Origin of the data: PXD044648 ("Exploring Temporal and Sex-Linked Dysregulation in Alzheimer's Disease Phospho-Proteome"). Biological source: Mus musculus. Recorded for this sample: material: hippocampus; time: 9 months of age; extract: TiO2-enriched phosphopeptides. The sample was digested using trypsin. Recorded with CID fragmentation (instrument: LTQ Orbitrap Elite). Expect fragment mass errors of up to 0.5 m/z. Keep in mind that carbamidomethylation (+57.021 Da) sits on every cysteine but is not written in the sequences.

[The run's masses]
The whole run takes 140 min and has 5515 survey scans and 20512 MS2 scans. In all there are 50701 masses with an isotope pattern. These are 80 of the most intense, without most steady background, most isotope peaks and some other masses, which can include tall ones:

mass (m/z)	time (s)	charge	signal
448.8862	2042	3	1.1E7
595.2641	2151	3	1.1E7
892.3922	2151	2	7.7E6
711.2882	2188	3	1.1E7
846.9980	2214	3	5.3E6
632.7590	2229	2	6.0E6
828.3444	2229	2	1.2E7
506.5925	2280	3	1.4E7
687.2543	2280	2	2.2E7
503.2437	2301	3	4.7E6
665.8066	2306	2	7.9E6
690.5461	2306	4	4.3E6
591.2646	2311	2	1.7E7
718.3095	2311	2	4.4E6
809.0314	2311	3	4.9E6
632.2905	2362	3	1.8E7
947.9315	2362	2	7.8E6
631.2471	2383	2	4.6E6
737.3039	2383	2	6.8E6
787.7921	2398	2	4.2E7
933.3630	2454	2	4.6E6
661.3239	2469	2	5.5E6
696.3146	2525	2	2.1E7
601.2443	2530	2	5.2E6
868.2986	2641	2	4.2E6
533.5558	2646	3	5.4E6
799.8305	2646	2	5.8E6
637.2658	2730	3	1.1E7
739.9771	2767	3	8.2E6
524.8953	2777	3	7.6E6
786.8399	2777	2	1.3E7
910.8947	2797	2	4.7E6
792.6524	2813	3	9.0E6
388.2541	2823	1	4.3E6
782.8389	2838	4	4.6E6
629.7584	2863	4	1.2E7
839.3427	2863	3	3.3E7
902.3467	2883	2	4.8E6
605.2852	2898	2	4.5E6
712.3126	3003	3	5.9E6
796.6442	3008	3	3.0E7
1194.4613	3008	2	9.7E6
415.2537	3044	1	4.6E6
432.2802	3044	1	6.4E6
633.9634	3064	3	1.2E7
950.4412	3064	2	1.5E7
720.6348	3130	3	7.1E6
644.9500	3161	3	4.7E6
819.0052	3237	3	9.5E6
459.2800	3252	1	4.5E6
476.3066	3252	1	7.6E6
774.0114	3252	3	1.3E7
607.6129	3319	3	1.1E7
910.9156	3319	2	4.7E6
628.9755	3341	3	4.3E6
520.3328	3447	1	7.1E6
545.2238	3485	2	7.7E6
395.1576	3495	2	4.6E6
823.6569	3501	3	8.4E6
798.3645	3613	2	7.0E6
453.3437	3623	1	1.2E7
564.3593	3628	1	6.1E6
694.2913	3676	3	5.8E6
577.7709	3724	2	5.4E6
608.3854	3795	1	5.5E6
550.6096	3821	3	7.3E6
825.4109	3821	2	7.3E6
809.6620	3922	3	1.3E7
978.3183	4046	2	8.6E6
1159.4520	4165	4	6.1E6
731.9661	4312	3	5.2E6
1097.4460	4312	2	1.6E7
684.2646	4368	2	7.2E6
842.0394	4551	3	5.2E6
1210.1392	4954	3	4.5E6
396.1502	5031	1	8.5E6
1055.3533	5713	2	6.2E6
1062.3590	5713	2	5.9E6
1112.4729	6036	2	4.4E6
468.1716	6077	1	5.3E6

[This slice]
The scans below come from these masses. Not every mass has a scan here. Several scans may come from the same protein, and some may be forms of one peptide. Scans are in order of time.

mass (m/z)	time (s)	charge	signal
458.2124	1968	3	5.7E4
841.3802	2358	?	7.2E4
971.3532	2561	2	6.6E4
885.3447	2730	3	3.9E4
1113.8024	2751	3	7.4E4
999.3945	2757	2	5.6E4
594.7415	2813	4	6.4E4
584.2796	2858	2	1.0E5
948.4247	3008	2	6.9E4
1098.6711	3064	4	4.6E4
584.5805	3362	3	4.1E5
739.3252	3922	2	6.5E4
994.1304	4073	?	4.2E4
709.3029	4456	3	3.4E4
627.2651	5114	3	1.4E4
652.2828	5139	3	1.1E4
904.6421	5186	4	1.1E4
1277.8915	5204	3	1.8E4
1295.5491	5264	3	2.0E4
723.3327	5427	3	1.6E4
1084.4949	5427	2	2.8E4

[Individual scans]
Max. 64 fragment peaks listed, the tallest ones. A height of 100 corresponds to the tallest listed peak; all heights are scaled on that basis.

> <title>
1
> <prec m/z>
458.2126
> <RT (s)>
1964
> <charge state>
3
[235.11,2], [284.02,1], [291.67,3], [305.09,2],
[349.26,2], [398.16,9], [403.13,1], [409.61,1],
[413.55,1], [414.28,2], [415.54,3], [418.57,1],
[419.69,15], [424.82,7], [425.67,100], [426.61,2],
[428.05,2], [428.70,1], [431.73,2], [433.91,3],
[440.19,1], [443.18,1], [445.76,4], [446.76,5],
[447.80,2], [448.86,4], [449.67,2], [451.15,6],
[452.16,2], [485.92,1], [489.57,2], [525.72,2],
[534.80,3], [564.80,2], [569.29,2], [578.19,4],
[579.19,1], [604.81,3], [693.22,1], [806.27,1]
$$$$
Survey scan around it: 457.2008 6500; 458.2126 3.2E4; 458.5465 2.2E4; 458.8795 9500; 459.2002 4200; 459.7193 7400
Leading candidate: RRSS[Phospho]LDGSESAK
Conf.: 0.55
Alternatives: RRS[Phospho]SLDGSESAK (confidence 0.45)
Identified fragments (top candidate): b6++ (398.16), b9++ (534.80), b4-H3PO4++ (235.11), b5-H3PO4++ (291.67), b11-H2O++ (604.81), parent-H3PO4+++ (425.67)

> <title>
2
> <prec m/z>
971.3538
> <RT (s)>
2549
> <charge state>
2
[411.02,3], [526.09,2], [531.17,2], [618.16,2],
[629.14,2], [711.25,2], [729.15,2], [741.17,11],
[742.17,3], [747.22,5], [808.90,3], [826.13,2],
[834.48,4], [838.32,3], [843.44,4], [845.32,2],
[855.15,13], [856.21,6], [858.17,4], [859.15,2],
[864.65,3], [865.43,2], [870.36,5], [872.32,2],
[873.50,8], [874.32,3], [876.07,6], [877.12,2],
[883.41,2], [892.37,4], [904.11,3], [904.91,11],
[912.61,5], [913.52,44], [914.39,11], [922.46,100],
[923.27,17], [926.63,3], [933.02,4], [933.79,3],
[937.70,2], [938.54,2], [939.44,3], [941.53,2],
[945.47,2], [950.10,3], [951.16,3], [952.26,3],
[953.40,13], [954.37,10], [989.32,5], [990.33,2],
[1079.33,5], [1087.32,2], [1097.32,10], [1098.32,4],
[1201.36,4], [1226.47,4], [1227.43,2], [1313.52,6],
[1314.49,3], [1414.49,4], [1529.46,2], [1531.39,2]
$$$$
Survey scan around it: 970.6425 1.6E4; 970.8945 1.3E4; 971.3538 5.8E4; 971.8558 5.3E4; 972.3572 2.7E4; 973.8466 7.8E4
Leading candidate: SAS[Phospho]SDTSEELNSQDS[Phospho]PK
Conf.: 0.70
Alternatives: SASS[Phospho]DTSEELNSQDS[Phospho]PK (confidence 0.20)
Identified fragments (top candidate): y3+ (411.02), y4+ (526.09), y6+ (741.17), y7+ (855.15), y9+ (1097.32), y10+ (1226.47), y11+ (1313.52), y12+ (1414.49), y13+ (1529.46), y14++ (808.90), y15++ (892.37), b6+ (629.14), b8+ (845.32), b10+ (1087.32), b11+ (1201.36), b14+ (1531.39), y7-NH3+ (838.32), y8-H3PO4+ (870.36), y9-H2O+ (1079.33), b6-H3PO4+ (531.17), b7-H3PO4+ (618.16), b8-H3PO4+ (747.22), b10-H3PO4+ (989.32), parent-H3PO4++ (922.46), y6+ M+1 (742.17), y7+ M+1 (856.21), b10-H3PO4+ M+1 (990.33), y9+ M+1 (1098.32), y10+ M+1 (1227.43), y11+ M+1 (1314.49)

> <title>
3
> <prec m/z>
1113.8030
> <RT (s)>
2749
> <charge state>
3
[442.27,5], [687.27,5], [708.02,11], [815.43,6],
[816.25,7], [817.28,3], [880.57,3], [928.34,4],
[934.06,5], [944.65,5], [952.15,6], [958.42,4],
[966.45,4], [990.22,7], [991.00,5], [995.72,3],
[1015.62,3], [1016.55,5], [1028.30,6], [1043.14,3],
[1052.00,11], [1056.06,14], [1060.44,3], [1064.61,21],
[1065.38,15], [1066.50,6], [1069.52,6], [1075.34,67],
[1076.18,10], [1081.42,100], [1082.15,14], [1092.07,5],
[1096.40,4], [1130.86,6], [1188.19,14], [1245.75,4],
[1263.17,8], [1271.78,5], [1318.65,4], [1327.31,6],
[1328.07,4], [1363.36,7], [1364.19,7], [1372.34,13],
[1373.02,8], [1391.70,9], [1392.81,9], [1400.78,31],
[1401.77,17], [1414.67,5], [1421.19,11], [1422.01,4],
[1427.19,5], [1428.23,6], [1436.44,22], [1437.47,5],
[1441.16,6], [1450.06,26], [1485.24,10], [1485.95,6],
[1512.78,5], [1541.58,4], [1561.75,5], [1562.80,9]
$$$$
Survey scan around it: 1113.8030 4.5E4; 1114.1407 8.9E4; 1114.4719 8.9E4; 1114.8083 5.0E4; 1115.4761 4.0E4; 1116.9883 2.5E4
Leading candidate: VSALAGPSS[Phospho]DDENEEESKPEKEDEPQEDAK
Conf.: 0.55
Alternatives: VSALAGPS[Phospho]SDDENEEESKPEKEDEPQEDAK (confidence 0.45)
Identified fragments (top candidate): y6+ (687.27), y7+ (816.25), y9+ (1060.44), y12+ (1414.67), y12++ (708.02), y14++ (815.43), y16++ (944.65), y20++ (1188.19), y21++ (1245.75), y24++ (1421.19), y25++ (1450.06), y26++ (1485.24), y27++ (1541.58), y28+++ (1052.00), b5+ (442.27), b28++ (1561.75), y25-H3PO4++ (1400.78), y26-H3PO4++ (1436.44), b28-H3PO4++ (1512.78), y24-H3PO4++ or y23++ (1372.34), parent-H3PO4+++ (1081.42), y7+ M+1 (817.28)

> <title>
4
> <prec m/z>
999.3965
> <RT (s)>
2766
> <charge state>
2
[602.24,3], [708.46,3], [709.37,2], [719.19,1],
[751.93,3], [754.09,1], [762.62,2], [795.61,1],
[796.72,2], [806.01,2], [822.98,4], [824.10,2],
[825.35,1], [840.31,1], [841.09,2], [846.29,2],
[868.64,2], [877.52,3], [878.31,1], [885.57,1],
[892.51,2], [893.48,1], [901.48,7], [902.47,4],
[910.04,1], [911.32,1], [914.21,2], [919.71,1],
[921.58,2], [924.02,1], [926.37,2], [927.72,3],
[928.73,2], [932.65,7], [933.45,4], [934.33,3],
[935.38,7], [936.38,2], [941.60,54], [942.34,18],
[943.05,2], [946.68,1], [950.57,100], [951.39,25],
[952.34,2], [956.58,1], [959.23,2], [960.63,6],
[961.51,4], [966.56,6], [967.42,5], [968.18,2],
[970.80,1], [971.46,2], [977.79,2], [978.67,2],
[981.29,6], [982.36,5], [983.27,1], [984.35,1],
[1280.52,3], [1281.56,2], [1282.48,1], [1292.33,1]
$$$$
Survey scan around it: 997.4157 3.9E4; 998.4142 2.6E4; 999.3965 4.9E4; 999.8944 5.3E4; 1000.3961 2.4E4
Leading candidate: GYSS[Phospho]QDAEEQDREFEK
Conf.: 0.70
Alternatives: GYS[Phospho]SQDAEEQDREFEK (confidence 0.30)
Identified fragments (top candidate): y5+ (708.46), y10+ (1280.52), parent-H3PO4++ (950.57), y5+ M+1 (709.37), y10+ M+1 (1281.56)

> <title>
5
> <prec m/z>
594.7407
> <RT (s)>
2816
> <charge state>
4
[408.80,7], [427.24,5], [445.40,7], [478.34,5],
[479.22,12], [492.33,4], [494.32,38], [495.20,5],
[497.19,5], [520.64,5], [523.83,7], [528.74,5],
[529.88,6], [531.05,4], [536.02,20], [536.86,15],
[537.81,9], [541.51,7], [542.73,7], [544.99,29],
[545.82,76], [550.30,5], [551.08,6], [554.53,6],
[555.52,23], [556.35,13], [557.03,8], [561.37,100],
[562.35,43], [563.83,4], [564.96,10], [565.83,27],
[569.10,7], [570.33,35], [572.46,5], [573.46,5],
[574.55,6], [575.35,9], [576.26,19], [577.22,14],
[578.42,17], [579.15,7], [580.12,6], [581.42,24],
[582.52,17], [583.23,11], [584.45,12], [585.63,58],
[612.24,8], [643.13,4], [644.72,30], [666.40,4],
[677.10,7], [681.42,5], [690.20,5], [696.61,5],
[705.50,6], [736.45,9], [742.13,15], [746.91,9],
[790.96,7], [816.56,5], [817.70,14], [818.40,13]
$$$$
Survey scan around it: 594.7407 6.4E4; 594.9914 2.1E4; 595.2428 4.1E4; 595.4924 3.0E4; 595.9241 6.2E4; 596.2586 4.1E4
Leading candidate: EGEEPTVYS[Phospho]DDEEPKDETAR
Conf.: 0.60
Alternatives: EGEEPTVY[Phospho]SDDEEPKDETAR (confidence 0.20); EGEEPTVYSDDEEPKDET[Phospho]AR (confidence 0.05)
Identified fragments (top candidate): y7+ (816.56), y12++ (736.45), y16+++ (644.72), b7+ (742.13), parent-H3PO4++++ (570.33)

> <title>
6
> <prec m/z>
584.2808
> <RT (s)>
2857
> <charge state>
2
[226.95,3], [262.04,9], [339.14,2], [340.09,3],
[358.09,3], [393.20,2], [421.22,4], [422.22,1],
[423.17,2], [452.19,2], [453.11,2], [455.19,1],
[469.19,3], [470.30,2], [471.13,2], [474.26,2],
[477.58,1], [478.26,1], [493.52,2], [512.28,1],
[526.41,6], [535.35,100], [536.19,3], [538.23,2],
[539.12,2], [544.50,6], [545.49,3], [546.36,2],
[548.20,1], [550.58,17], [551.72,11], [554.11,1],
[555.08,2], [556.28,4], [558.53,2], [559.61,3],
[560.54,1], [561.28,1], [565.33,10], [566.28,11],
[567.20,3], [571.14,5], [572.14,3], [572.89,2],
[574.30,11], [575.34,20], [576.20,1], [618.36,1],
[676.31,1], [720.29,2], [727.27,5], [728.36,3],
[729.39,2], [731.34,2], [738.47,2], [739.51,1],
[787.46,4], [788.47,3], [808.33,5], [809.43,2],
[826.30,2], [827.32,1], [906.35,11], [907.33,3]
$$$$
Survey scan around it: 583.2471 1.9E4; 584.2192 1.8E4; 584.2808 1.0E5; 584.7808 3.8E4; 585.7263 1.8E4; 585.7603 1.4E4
Leading candidate: RLS[Phospho]LGSPDSR
Conf.: 0.95
Identified fragments: y2+ (262.04), b8+ (906.35), b3-H3PO4+ (339.14), b4-H3PO4+ (452.19), b8-H3PO4+ (808.33), parent-H3PO4++ (535.35), parent-H2O++ (575.34), b8-H3PO4+ M+1 (809.43), b8+ M+1 (907.33)

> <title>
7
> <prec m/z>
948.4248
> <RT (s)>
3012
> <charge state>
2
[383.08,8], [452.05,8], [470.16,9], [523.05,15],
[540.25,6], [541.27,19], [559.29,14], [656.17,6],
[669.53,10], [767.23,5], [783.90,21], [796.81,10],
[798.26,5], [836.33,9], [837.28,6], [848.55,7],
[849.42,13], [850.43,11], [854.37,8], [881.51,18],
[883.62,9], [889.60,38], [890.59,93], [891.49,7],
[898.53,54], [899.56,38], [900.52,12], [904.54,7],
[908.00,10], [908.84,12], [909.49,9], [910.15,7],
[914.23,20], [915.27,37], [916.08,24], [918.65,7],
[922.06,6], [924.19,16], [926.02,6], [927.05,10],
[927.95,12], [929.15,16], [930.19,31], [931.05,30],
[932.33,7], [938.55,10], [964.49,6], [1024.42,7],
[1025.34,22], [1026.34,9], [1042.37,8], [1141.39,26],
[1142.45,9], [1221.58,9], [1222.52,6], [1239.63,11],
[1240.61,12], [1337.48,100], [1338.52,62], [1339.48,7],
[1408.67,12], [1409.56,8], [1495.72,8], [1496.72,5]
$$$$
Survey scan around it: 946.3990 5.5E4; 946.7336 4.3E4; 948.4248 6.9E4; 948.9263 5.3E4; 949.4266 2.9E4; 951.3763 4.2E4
Leading candidate: EAEASAPVVQEES[Phospho]SINR
Conf.: 0.55
Alternatives: EAEASAPVVQEESS[Phospho]INR (confidence 0.45)
Identified fragments (top candidate): y7+ (914.23), y8+ (1042.37), y9+ (1141.39), y11+ (1337.48), y11++ (669.53), y12+ (1408.67), y13+ (1495.72), y14++ (783.90), y15++ (848.55), b6+ (559.29), b9+ (854.37), y6-H2O+ (767.23), y8-H2O+ (1024.42), y8-NH3+ (1025.34), y11-H3PO4+ (1239.63), b4-H2O+ (383.08), b5-H2O+ (470.16), b6-H2O+ (541.27), b10-H2O+ (964.49), y10+ or b12+ (1240.61), y8-NH3+ M+1 (1026.34), y9+ M+1 (1142.45), y11+ M+1 (1338.52), y12+ M+1 (1409.56), y13+ M+1 (1496.72)

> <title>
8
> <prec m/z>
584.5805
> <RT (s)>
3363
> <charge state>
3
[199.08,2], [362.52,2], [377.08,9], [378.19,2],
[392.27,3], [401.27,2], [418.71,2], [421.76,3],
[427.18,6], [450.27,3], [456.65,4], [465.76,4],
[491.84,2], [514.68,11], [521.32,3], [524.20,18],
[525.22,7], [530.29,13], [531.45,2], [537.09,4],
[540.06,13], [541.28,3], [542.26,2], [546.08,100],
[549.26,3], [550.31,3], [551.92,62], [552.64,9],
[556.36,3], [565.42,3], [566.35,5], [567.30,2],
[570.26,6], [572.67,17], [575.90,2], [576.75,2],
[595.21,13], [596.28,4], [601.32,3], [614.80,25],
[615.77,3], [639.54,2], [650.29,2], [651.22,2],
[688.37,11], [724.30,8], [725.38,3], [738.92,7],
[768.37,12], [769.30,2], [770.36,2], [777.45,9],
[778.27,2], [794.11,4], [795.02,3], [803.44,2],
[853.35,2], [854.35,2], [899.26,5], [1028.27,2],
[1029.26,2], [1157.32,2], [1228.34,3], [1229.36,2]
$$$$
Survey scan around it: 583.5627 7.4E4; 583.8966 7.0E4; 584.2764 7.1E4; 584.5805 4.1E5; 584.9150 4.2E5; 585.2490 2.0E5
Leading candidate: VVS[Phospho]STSEEEEAFTEK
Conf.: 0.55
Alternatives: VVSS[Phospho]TSEEEEAFTEK (confidence 0.40)
Identified fragments (top candidate): y3+ (377.08), y4+ (524.20), y5+ (595.21), y6+ (724.30), y7+ (853.35), y7++ (427.18), y8++ (491.84), y9++ (556.36), y13++ (777.45), b2+ (199.08), b8+ (899.26), b8++ (450.27), b9+ (1028.27), b9++ (514.68), b10+ (1157.32), b11+ (1228.34), b11++ (614.80), b12++ (688.37), b13++ (738.92), y13-H2O++ (768.37), b9-H3PO4++ (465.76), b10-H3PO4++ (530.29), b10-H2O++ (570.26), parent-H3PO4+++ (551.92), y3+ M+1 (378.19), y4+ M+1 (525.22), y5+ M+1 (596.28), y6+ M+1 (725.38), b9+ M+1 (1029.26), b11+ M+1 (1229.36)

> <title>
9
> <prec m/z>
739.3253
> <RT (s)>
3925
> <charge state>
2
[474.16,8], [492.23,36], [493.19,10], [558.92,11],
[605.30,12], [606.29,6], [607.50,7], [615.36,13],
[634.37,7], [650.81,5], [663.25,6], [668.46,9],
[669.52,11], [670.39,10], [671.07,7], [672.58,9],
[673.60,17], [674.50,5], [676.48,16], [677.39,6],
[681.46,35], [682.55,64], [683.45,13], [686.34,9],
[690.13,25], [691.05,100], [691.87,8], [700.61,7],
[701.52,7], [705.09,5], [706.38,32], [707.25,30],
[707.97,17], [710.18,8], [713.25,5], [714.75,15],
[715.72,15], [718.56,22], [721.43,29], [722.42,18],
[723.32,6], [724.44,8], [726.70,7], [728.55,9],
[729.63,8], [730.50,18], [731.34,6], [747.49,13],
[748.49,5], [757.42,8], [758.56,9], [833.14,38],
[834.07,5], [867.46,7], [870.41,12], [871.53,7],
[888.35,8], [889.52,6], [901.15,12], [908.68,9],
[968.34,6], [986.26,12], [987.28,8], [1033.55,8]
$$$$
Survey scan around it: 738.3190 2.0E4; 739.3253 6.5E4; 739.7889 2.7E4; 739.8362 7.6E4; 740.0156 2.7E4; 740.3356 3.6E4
Leading candidate: FTTS[Phospho]DVAAIETDK
Conf.: 0.55
Alternatives: FTT[Phospho]SDVAAIETDK (confidence 0.25); FT[Phospho]TSDVAAIETDK (confidence 0.10)
Identified fragments (top candidate): y4+ (492.23), y5+ (605.30), y6+ (676.48), y7+ (747.49), y11++ (615.36), b9+ (986.26), y4-H2O+ (474.16), b6-H2O+ (713.25), b9-H3PO4+ (888.35), b9-H2O+ (968.34), parent-H2O++ (730.50), y4+ M+1 (493.19), y5+ M+1 (606.29), y6+ M+1 (677.39), y7+ M+1 (748.49), b9+ M+1 (987.28)

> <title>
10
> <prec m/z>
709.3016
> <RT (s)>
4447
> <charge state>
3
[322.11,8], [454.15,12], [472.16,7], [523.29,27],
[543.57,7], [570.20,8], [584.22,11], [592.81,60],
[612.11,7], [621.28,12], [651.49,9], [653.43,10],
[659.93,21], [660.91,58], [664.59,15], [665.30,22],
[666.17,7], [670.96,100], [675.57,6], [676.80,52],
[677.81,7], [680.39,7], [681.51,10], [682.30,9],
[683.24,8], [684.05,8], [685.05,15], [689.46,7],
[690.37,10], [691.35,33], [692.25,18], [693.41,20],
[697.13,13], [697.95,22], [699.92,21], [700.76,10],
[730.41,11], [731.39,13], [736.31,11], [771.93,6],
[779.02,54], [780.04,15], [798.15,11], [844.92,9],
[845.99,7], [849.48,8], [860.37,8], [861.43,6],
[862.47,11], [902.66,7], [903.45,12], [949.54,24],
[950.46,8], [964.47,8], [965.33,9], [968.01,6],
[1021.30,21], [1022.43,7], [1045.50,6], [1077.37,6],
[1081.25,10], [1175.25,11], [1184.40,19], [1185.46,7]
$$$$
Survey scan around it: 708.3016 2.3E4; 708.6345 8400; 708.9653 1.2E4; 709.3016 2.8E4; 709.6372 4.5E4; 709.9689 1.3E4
Leading candidate: DLSSS[Phospho]PPGPYGQEM[Oxidation]YVFR
Conf.: 0.75
Alternatives: DLS[Phospho]SSPPGPYGQEM[Oxidation]YVFR (confidence 0.15); DLSS[Phospho]SPPGPYGQEM[Oxidation]YVFR (confidence 0.05)
Identified fragments (top candidate): y2+ (322.11), y4+ (584.22), y5+ (731.39), y6+ (860.37), y8+ (1045.50), y8++ (523.29), y10++ (653.43), y12++ (730.41), y13++ (779.02), y14++ (862.47), y16++ (949.54), b5+ (570.20), b10+ (1081.25), b14++ (771.93), b5-H3PO4+ (472.16), b13-H2O++ (689.46), a7+ (736.31), parent-H3PO4+++ (676.80)

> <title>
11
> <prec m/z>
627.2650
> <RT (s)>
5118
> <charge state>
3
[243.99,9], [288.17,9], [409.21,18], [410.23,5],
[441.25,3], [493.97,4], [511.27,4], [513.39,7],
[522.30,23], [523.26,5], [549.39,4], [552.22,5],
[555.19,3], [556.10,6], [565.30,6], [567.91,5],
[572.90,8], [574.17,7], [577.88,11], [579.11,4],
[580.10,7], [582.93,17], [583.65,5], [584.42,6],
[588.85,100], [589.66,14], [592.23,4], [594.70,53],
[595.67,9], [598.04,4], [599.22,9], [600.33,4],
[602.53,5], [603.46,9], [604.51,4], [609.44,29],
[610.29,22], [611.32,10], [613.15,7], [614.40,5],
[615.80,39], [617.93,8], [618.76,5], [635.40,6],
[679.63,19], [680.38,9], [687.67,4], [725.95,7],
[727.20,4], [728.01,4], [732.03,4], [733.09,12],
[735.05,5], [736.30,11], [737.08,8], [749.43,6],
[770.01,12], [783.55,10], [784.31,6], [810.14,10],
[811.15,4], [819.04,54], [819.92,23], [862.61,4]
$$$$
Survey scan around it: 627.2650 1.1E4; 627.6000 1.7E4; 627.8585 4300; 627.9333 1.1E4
Leading candidate: DQATS[Phospho]MS[Phospho]HINLLFSR
Conf.: 0.60
Alternatives: DQAT[Phospho]SMS[Phospho]HINLLFSR (confidence 0.25); DQAT[Phospho]S[Phospho]MSHINLLFSR (confidence 0.10)
Identified fragments (top candidate): y3+ (409.21), y4+ (522.30), y5+ (635.40), y6+ (749.43), y7+ (862.61), y11++ (733.09), y12++ (783.55), y13++ (819.04), y14+++ (588.85), b2+ (243.99), b11++ (679.63), b12++ (736.30), y13-H3PO4++ (770.01), b10-H3PO4++ (574.17), b5+ or y14-H2O+++ (582.93), b13++ or y13-H2O++ (810.14), parent-H3PO4+++ (594.70), y3+ M+1 (410.23), y4+ M+1 (523.26)

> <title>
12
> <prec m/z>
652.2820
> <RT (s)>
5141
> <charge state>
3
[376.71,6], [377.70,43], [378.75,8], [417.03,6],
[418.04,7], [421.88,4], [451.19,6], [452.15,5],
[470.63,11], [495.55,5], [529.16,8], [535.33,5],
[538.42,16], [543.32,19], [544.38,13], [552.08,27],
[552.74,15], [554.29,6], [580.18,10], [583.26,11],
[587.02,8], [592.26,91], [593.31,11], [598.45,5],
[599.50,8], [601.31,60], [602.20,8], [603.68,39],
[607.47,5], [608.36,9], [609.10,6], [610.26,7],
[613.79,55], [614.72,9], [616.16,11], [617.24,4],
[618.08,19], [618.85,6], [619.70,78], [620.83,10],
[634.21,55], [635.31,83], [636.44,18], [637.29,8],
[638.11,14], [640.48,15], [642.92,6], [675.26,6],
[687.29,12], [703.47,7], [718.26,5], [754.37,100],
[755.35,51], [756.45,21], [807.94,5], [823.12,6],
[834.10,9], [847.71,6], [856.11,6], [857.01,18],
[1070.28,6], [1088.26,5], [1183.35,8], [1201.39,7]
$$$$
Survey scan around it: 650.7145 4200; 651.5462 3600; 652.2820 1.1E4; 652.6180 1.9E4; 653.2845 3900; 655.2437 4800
Leading candidate: SGS[Phospho]AS[Phospho]PAPGDTLPWNLPK
Conf.: 0.70
Alternatives: S[Phospho]GSAS[Phospho]PAPGDTLPWNLPK (confidence 0.15)
Identified fragments (top candidate): y6+ (754.37), y6++ (377.70), y13++ (703.47), b7+ (718.26), b11+ (1088.26), b12+ (1201.39), b12++ (601.31), b11-H2O+ (1070.28), b12-H2O+ (1183.35), b12-H3PO4++ (552.08), b12-H2O++ (592.26), parent-H3PO4+++ (619.70), y6+ M+1 (755.35)

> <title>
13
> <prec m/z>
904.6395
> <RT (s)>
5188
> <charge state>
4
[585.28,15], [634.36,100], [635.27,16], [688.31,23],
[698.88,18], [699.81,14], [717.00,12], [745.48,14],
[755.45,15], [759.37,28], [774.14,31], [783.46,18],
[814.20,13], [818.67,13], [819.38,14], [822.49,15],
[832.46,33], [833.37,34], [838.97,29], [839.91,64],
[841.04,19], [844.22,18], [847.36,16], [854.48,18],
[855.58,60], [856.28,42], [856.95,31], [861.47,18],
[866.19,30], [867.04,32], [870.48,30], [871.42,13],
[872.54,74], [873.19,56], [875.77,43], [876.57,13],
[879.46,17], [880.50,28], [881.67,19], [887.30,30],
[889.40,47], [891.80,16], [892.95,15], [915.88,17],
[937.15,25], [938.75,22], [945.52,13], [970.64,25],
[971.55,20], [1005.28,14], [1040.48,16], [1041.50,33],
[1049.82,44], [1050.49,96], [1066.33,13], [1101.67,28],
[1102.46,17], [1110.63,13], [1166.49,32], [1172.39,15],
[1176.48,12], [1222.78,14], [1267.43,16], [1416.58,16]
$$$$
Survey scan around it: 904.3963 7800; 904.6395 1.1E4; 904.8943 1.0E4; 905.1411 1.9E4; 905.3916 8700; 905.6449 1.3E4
Leading candidate: LIPLDEECAMDETPYVETLEPGGS[Phospho]GGSPDGAGGSK
Conf.: 0.50
Alternatives: LIPLDEECAMDETPYVETLEPGGSGGS[Phospho]PDGAGGSK (confidence 0.35)
Identified fragments (top candidate): y8+ (688.31), y10+ (832.46), y11+ (889.40), y15+ (1267.43), y15++ (634.36), y16++ (698.88), y17++ (755.45), y19++ (870.48), y22++ (1049.82), y25++ (1222.78), b8+ (970.64), b9+ (1041.50), b10+ (1172.39), b12+ (1416.58), b19++ (1110.63), b19-H2O++ (1101.67), parent-H3PO4++++ (880.50)

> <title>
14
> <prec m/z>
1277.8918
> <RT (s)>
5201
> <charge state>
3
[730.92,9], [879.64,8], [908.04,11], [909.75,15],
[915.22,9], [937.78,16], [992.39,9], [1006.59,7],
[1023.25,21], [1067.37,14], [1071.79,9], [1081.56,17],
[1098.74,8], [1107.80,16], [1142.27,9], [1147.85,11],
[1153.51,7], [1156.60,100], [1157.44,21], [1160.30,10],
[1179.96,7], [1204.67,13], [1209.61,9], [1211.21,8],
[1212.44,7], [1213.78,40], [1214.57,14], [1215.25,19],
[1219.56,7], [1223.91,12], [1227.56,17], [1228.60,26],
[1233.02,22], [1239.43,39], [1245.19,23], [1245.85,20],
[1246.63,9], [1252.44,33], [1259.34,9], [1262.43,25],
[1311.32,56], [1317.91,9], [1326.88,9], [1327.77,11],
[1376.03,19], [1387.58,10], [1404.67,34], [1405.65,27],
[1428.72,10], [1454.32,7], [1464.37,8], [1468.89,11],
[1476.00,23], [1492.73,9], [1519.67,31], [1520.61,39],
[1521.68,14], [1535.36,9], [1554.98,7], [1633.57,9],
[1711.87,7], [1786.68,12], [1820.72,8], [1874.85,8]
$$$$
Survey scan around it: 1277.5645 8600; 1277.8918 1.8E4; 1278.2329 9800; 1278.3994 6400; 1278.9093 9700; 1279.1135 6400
Leading candidate: none found

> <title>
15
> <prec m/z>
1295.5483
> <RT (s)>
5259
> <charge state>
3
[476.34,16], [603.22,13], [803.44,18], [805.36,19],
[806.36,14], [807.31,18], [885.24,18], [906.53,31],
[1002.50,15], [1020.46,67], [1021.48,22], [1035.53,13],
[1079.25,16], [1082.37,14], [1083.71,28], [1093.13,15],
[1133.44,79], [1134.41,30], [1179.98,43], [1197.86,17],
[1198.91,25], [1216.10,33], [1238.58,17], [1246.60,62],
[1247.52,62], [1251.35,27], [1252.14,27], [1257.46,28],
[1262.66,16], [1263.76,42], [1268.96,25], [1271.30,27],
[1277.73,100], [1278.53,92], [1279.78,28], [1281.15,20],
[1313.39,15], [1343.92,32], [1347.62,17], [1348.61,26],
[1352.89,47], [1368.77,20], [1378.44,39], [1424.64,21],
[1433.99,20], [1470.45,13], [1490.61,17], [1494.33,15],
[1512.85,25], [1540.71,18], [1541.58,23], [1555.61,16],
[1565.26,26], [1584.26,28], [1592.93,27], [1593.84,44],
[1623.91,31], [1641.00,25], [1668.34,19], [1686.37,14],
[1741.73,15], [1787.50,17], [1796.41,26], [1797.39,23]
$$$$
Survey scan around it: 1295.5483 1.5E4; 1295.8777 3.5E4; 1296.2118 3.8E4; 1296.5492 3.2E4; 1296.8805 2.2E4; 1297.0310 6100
Leading candidate: S[Phospho]MSEDAGPQESNPSADDFTSESTSDVLNTSLETVTR
Conf.: 0.25
Alternatives: SMSEDAGPQES[Phospho]NPSADDFTSESTSDVLNTSLETVTR (confidence 0.20); SMS[Phospho]EDAGPQESNPSADDFTSESTSDVLNTSLETVTR (confidence 0.20); SMSEDAGPQESNPSADDFTSES[Phospho]TSDVLNTSLETVTR (confidence 0.10)
Identified fragments (top candidate): y4+ (476.34), y7+ (805.36), y8+ (906.53), y9+ (1020.46), y10+ (1133.44), y12+ (1347.62), y25++ (1343.92), y30++ (1592.93), b12+ (1313.39), b29++ (1540.71), b31++ (1641.00), y9-H2O+ (1002.50), b6-H3PO4+ (603.22), b9-H3PO4+ (885.24), b15-H3PO4+ (1470.45), b34-H2O++ (1796.41), y24-H2O++ or b25-H3PO4++ (1277.73), y9+ M+1 (1021.48), y10+ M+1 (1134.41)

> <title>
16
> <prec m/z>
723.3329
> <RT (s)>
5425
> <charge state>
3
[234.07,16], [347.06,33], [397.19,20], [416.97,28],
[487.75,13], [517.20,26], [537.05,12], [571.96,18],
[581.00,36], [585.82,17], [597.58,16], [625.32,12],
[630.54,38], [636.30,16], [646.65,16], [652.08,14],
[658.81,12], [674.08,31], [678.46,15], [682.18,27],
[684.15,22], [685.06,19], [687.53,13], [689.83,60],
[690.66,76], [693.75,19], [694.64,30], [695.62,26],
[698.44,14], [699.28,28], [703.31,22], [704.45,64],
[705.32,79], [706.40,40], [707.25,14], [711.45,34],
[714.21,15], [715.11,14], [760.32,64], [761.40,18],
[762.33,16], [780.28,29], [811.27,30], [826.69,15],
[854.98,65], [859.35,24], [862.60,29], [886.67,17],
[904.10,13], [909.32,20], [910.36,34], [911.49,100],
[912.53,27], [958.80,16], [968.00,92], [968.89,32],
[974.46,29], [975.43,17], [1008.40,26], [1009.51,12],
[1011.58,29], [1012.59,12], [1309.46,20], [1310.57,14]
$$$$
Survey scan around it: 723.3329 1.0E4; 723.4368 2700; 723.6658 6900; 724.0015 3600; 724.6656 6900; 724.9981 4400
Leading candidate: DDLS[Phospho]PTAEVWDVDQGLISK
Conf.: 0.90
Alternatives: DDLSPT[Phospho]AEVWDVDQGLISK (confidence 0.05)
Identified fragments (top candidate): y2+ (234.07), y3+ (347.06), y5+ (517.20), y7+ (760.32), y8+ (859.35), y9+ (974.46), y9++ (487.75), y10++ (581.00), y11++ (630.54), y12++ (694.64), b7+ (780.28), b8+ (909.32), b9+ (1008.40), b10++ (597.58), b11+ (1309.46), b12++ (704.45), b14++ (826.69), b15++ (854.98), b16++ (911.49), b17++ (968.00), b18++ (1011.58), b7-H3PO4+ (682.18), b8-H3PO4+ (811.27), b9-H3PO4+ (910.36), b16-H3PO4++ (862.60), parent-H3PO4+++ (690.66), y7+ M+1 (761.40), y9+ M+1 (975.43), b9+ M+1 (1009.51)

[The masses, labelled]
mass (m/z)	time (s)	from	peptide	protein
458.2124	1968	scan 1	RRSS[Phospho]LDGSESAK (site uncertain)	Gpr162
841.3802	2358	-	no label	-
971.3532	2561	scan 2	SAS[Phospho]SDTSEELNSQDS[Phospho]PK (site uncertain)	Nherf1
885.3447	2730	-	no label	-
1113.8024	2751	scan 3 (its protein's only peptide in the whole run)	VSALAGPSS[Phospho]DDENEEESKPEKEDEPQEDAK (site uncertain)	Hectd1 (rests on one peptide)
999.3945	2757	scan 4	GYSS[Phospho]QDAEEQDREFEK (site uncertain)	Tnks1bp1
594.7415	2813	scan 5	EGEEPTVYS[Phospho]DDEEPKDETAR (site uncertain)	Pgrmc1
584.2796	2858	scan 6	RLS[Phospho]LGSPDSR	Gpr162
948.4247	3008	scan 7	EAEASAPVVQEES[Phospho]SINR (site uncertain)	Phf24
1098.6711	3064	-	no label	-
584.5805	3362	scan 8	VVS[Phospho]STSEEEEAFTEK (site uncertain)	Oxr1
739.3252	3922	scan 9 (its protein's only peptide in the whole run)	FTTS[Phospho]DVAAIETDK (site uncertain)	Hk1 (rests on one peptide)
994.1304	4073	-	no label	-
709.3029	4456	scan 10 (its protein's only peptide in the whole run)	DLSSS[Phospho]PPGPYGQEM[Oxidation]YVFR (site uncertain)	Prkab2 (rests on one peptide)
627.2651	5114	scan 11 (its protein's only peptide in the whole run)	DQATS[Phospho]MS[Phospho]HINLLFSR (site uncertain)	Fam171a1 (rests on one peptide)
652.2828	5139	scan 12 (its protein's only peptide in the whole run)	SGS[Phospho]AS[Phospho]PAPGDTLPWNLPK (site uncertain)	Dst (rests on one peptide)
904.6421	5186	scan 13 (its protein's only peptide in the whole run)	LIPLDEECAMDETPYVETLEPGGS[Phospho]GGSPDGAGGSK (site uncertain)	Ppp1r10 (rests on one peptide)
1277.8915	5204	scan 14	no label	-
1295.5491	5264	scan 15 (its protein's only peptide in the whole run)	S[Phospho]MSEDAGPQESNPSADDFTSESTSDVLNTSLETVTR (only a guess)	Avl9, if the peptide is right (rests on one peptide)
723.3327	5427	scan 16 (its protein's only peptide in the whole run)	DDLS[Phospho]PTAEVWDVDQGLISK (site uncertain)	Strn3 (rests on one peptide)
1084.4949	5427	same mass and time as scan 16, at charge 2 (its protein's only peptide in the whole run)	DDLS[Phospho]PTAEVWDVDQGLISK (site uncertain)	Strn3 (rests on one peptide)

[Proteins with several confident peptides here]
- Scans 1 and 6: 2 peptides of Probable G-protein coupled receptor 162 (Gpr162, Q3UN16). These scans cover residues 253-264 and 537-546 of its 588 residues.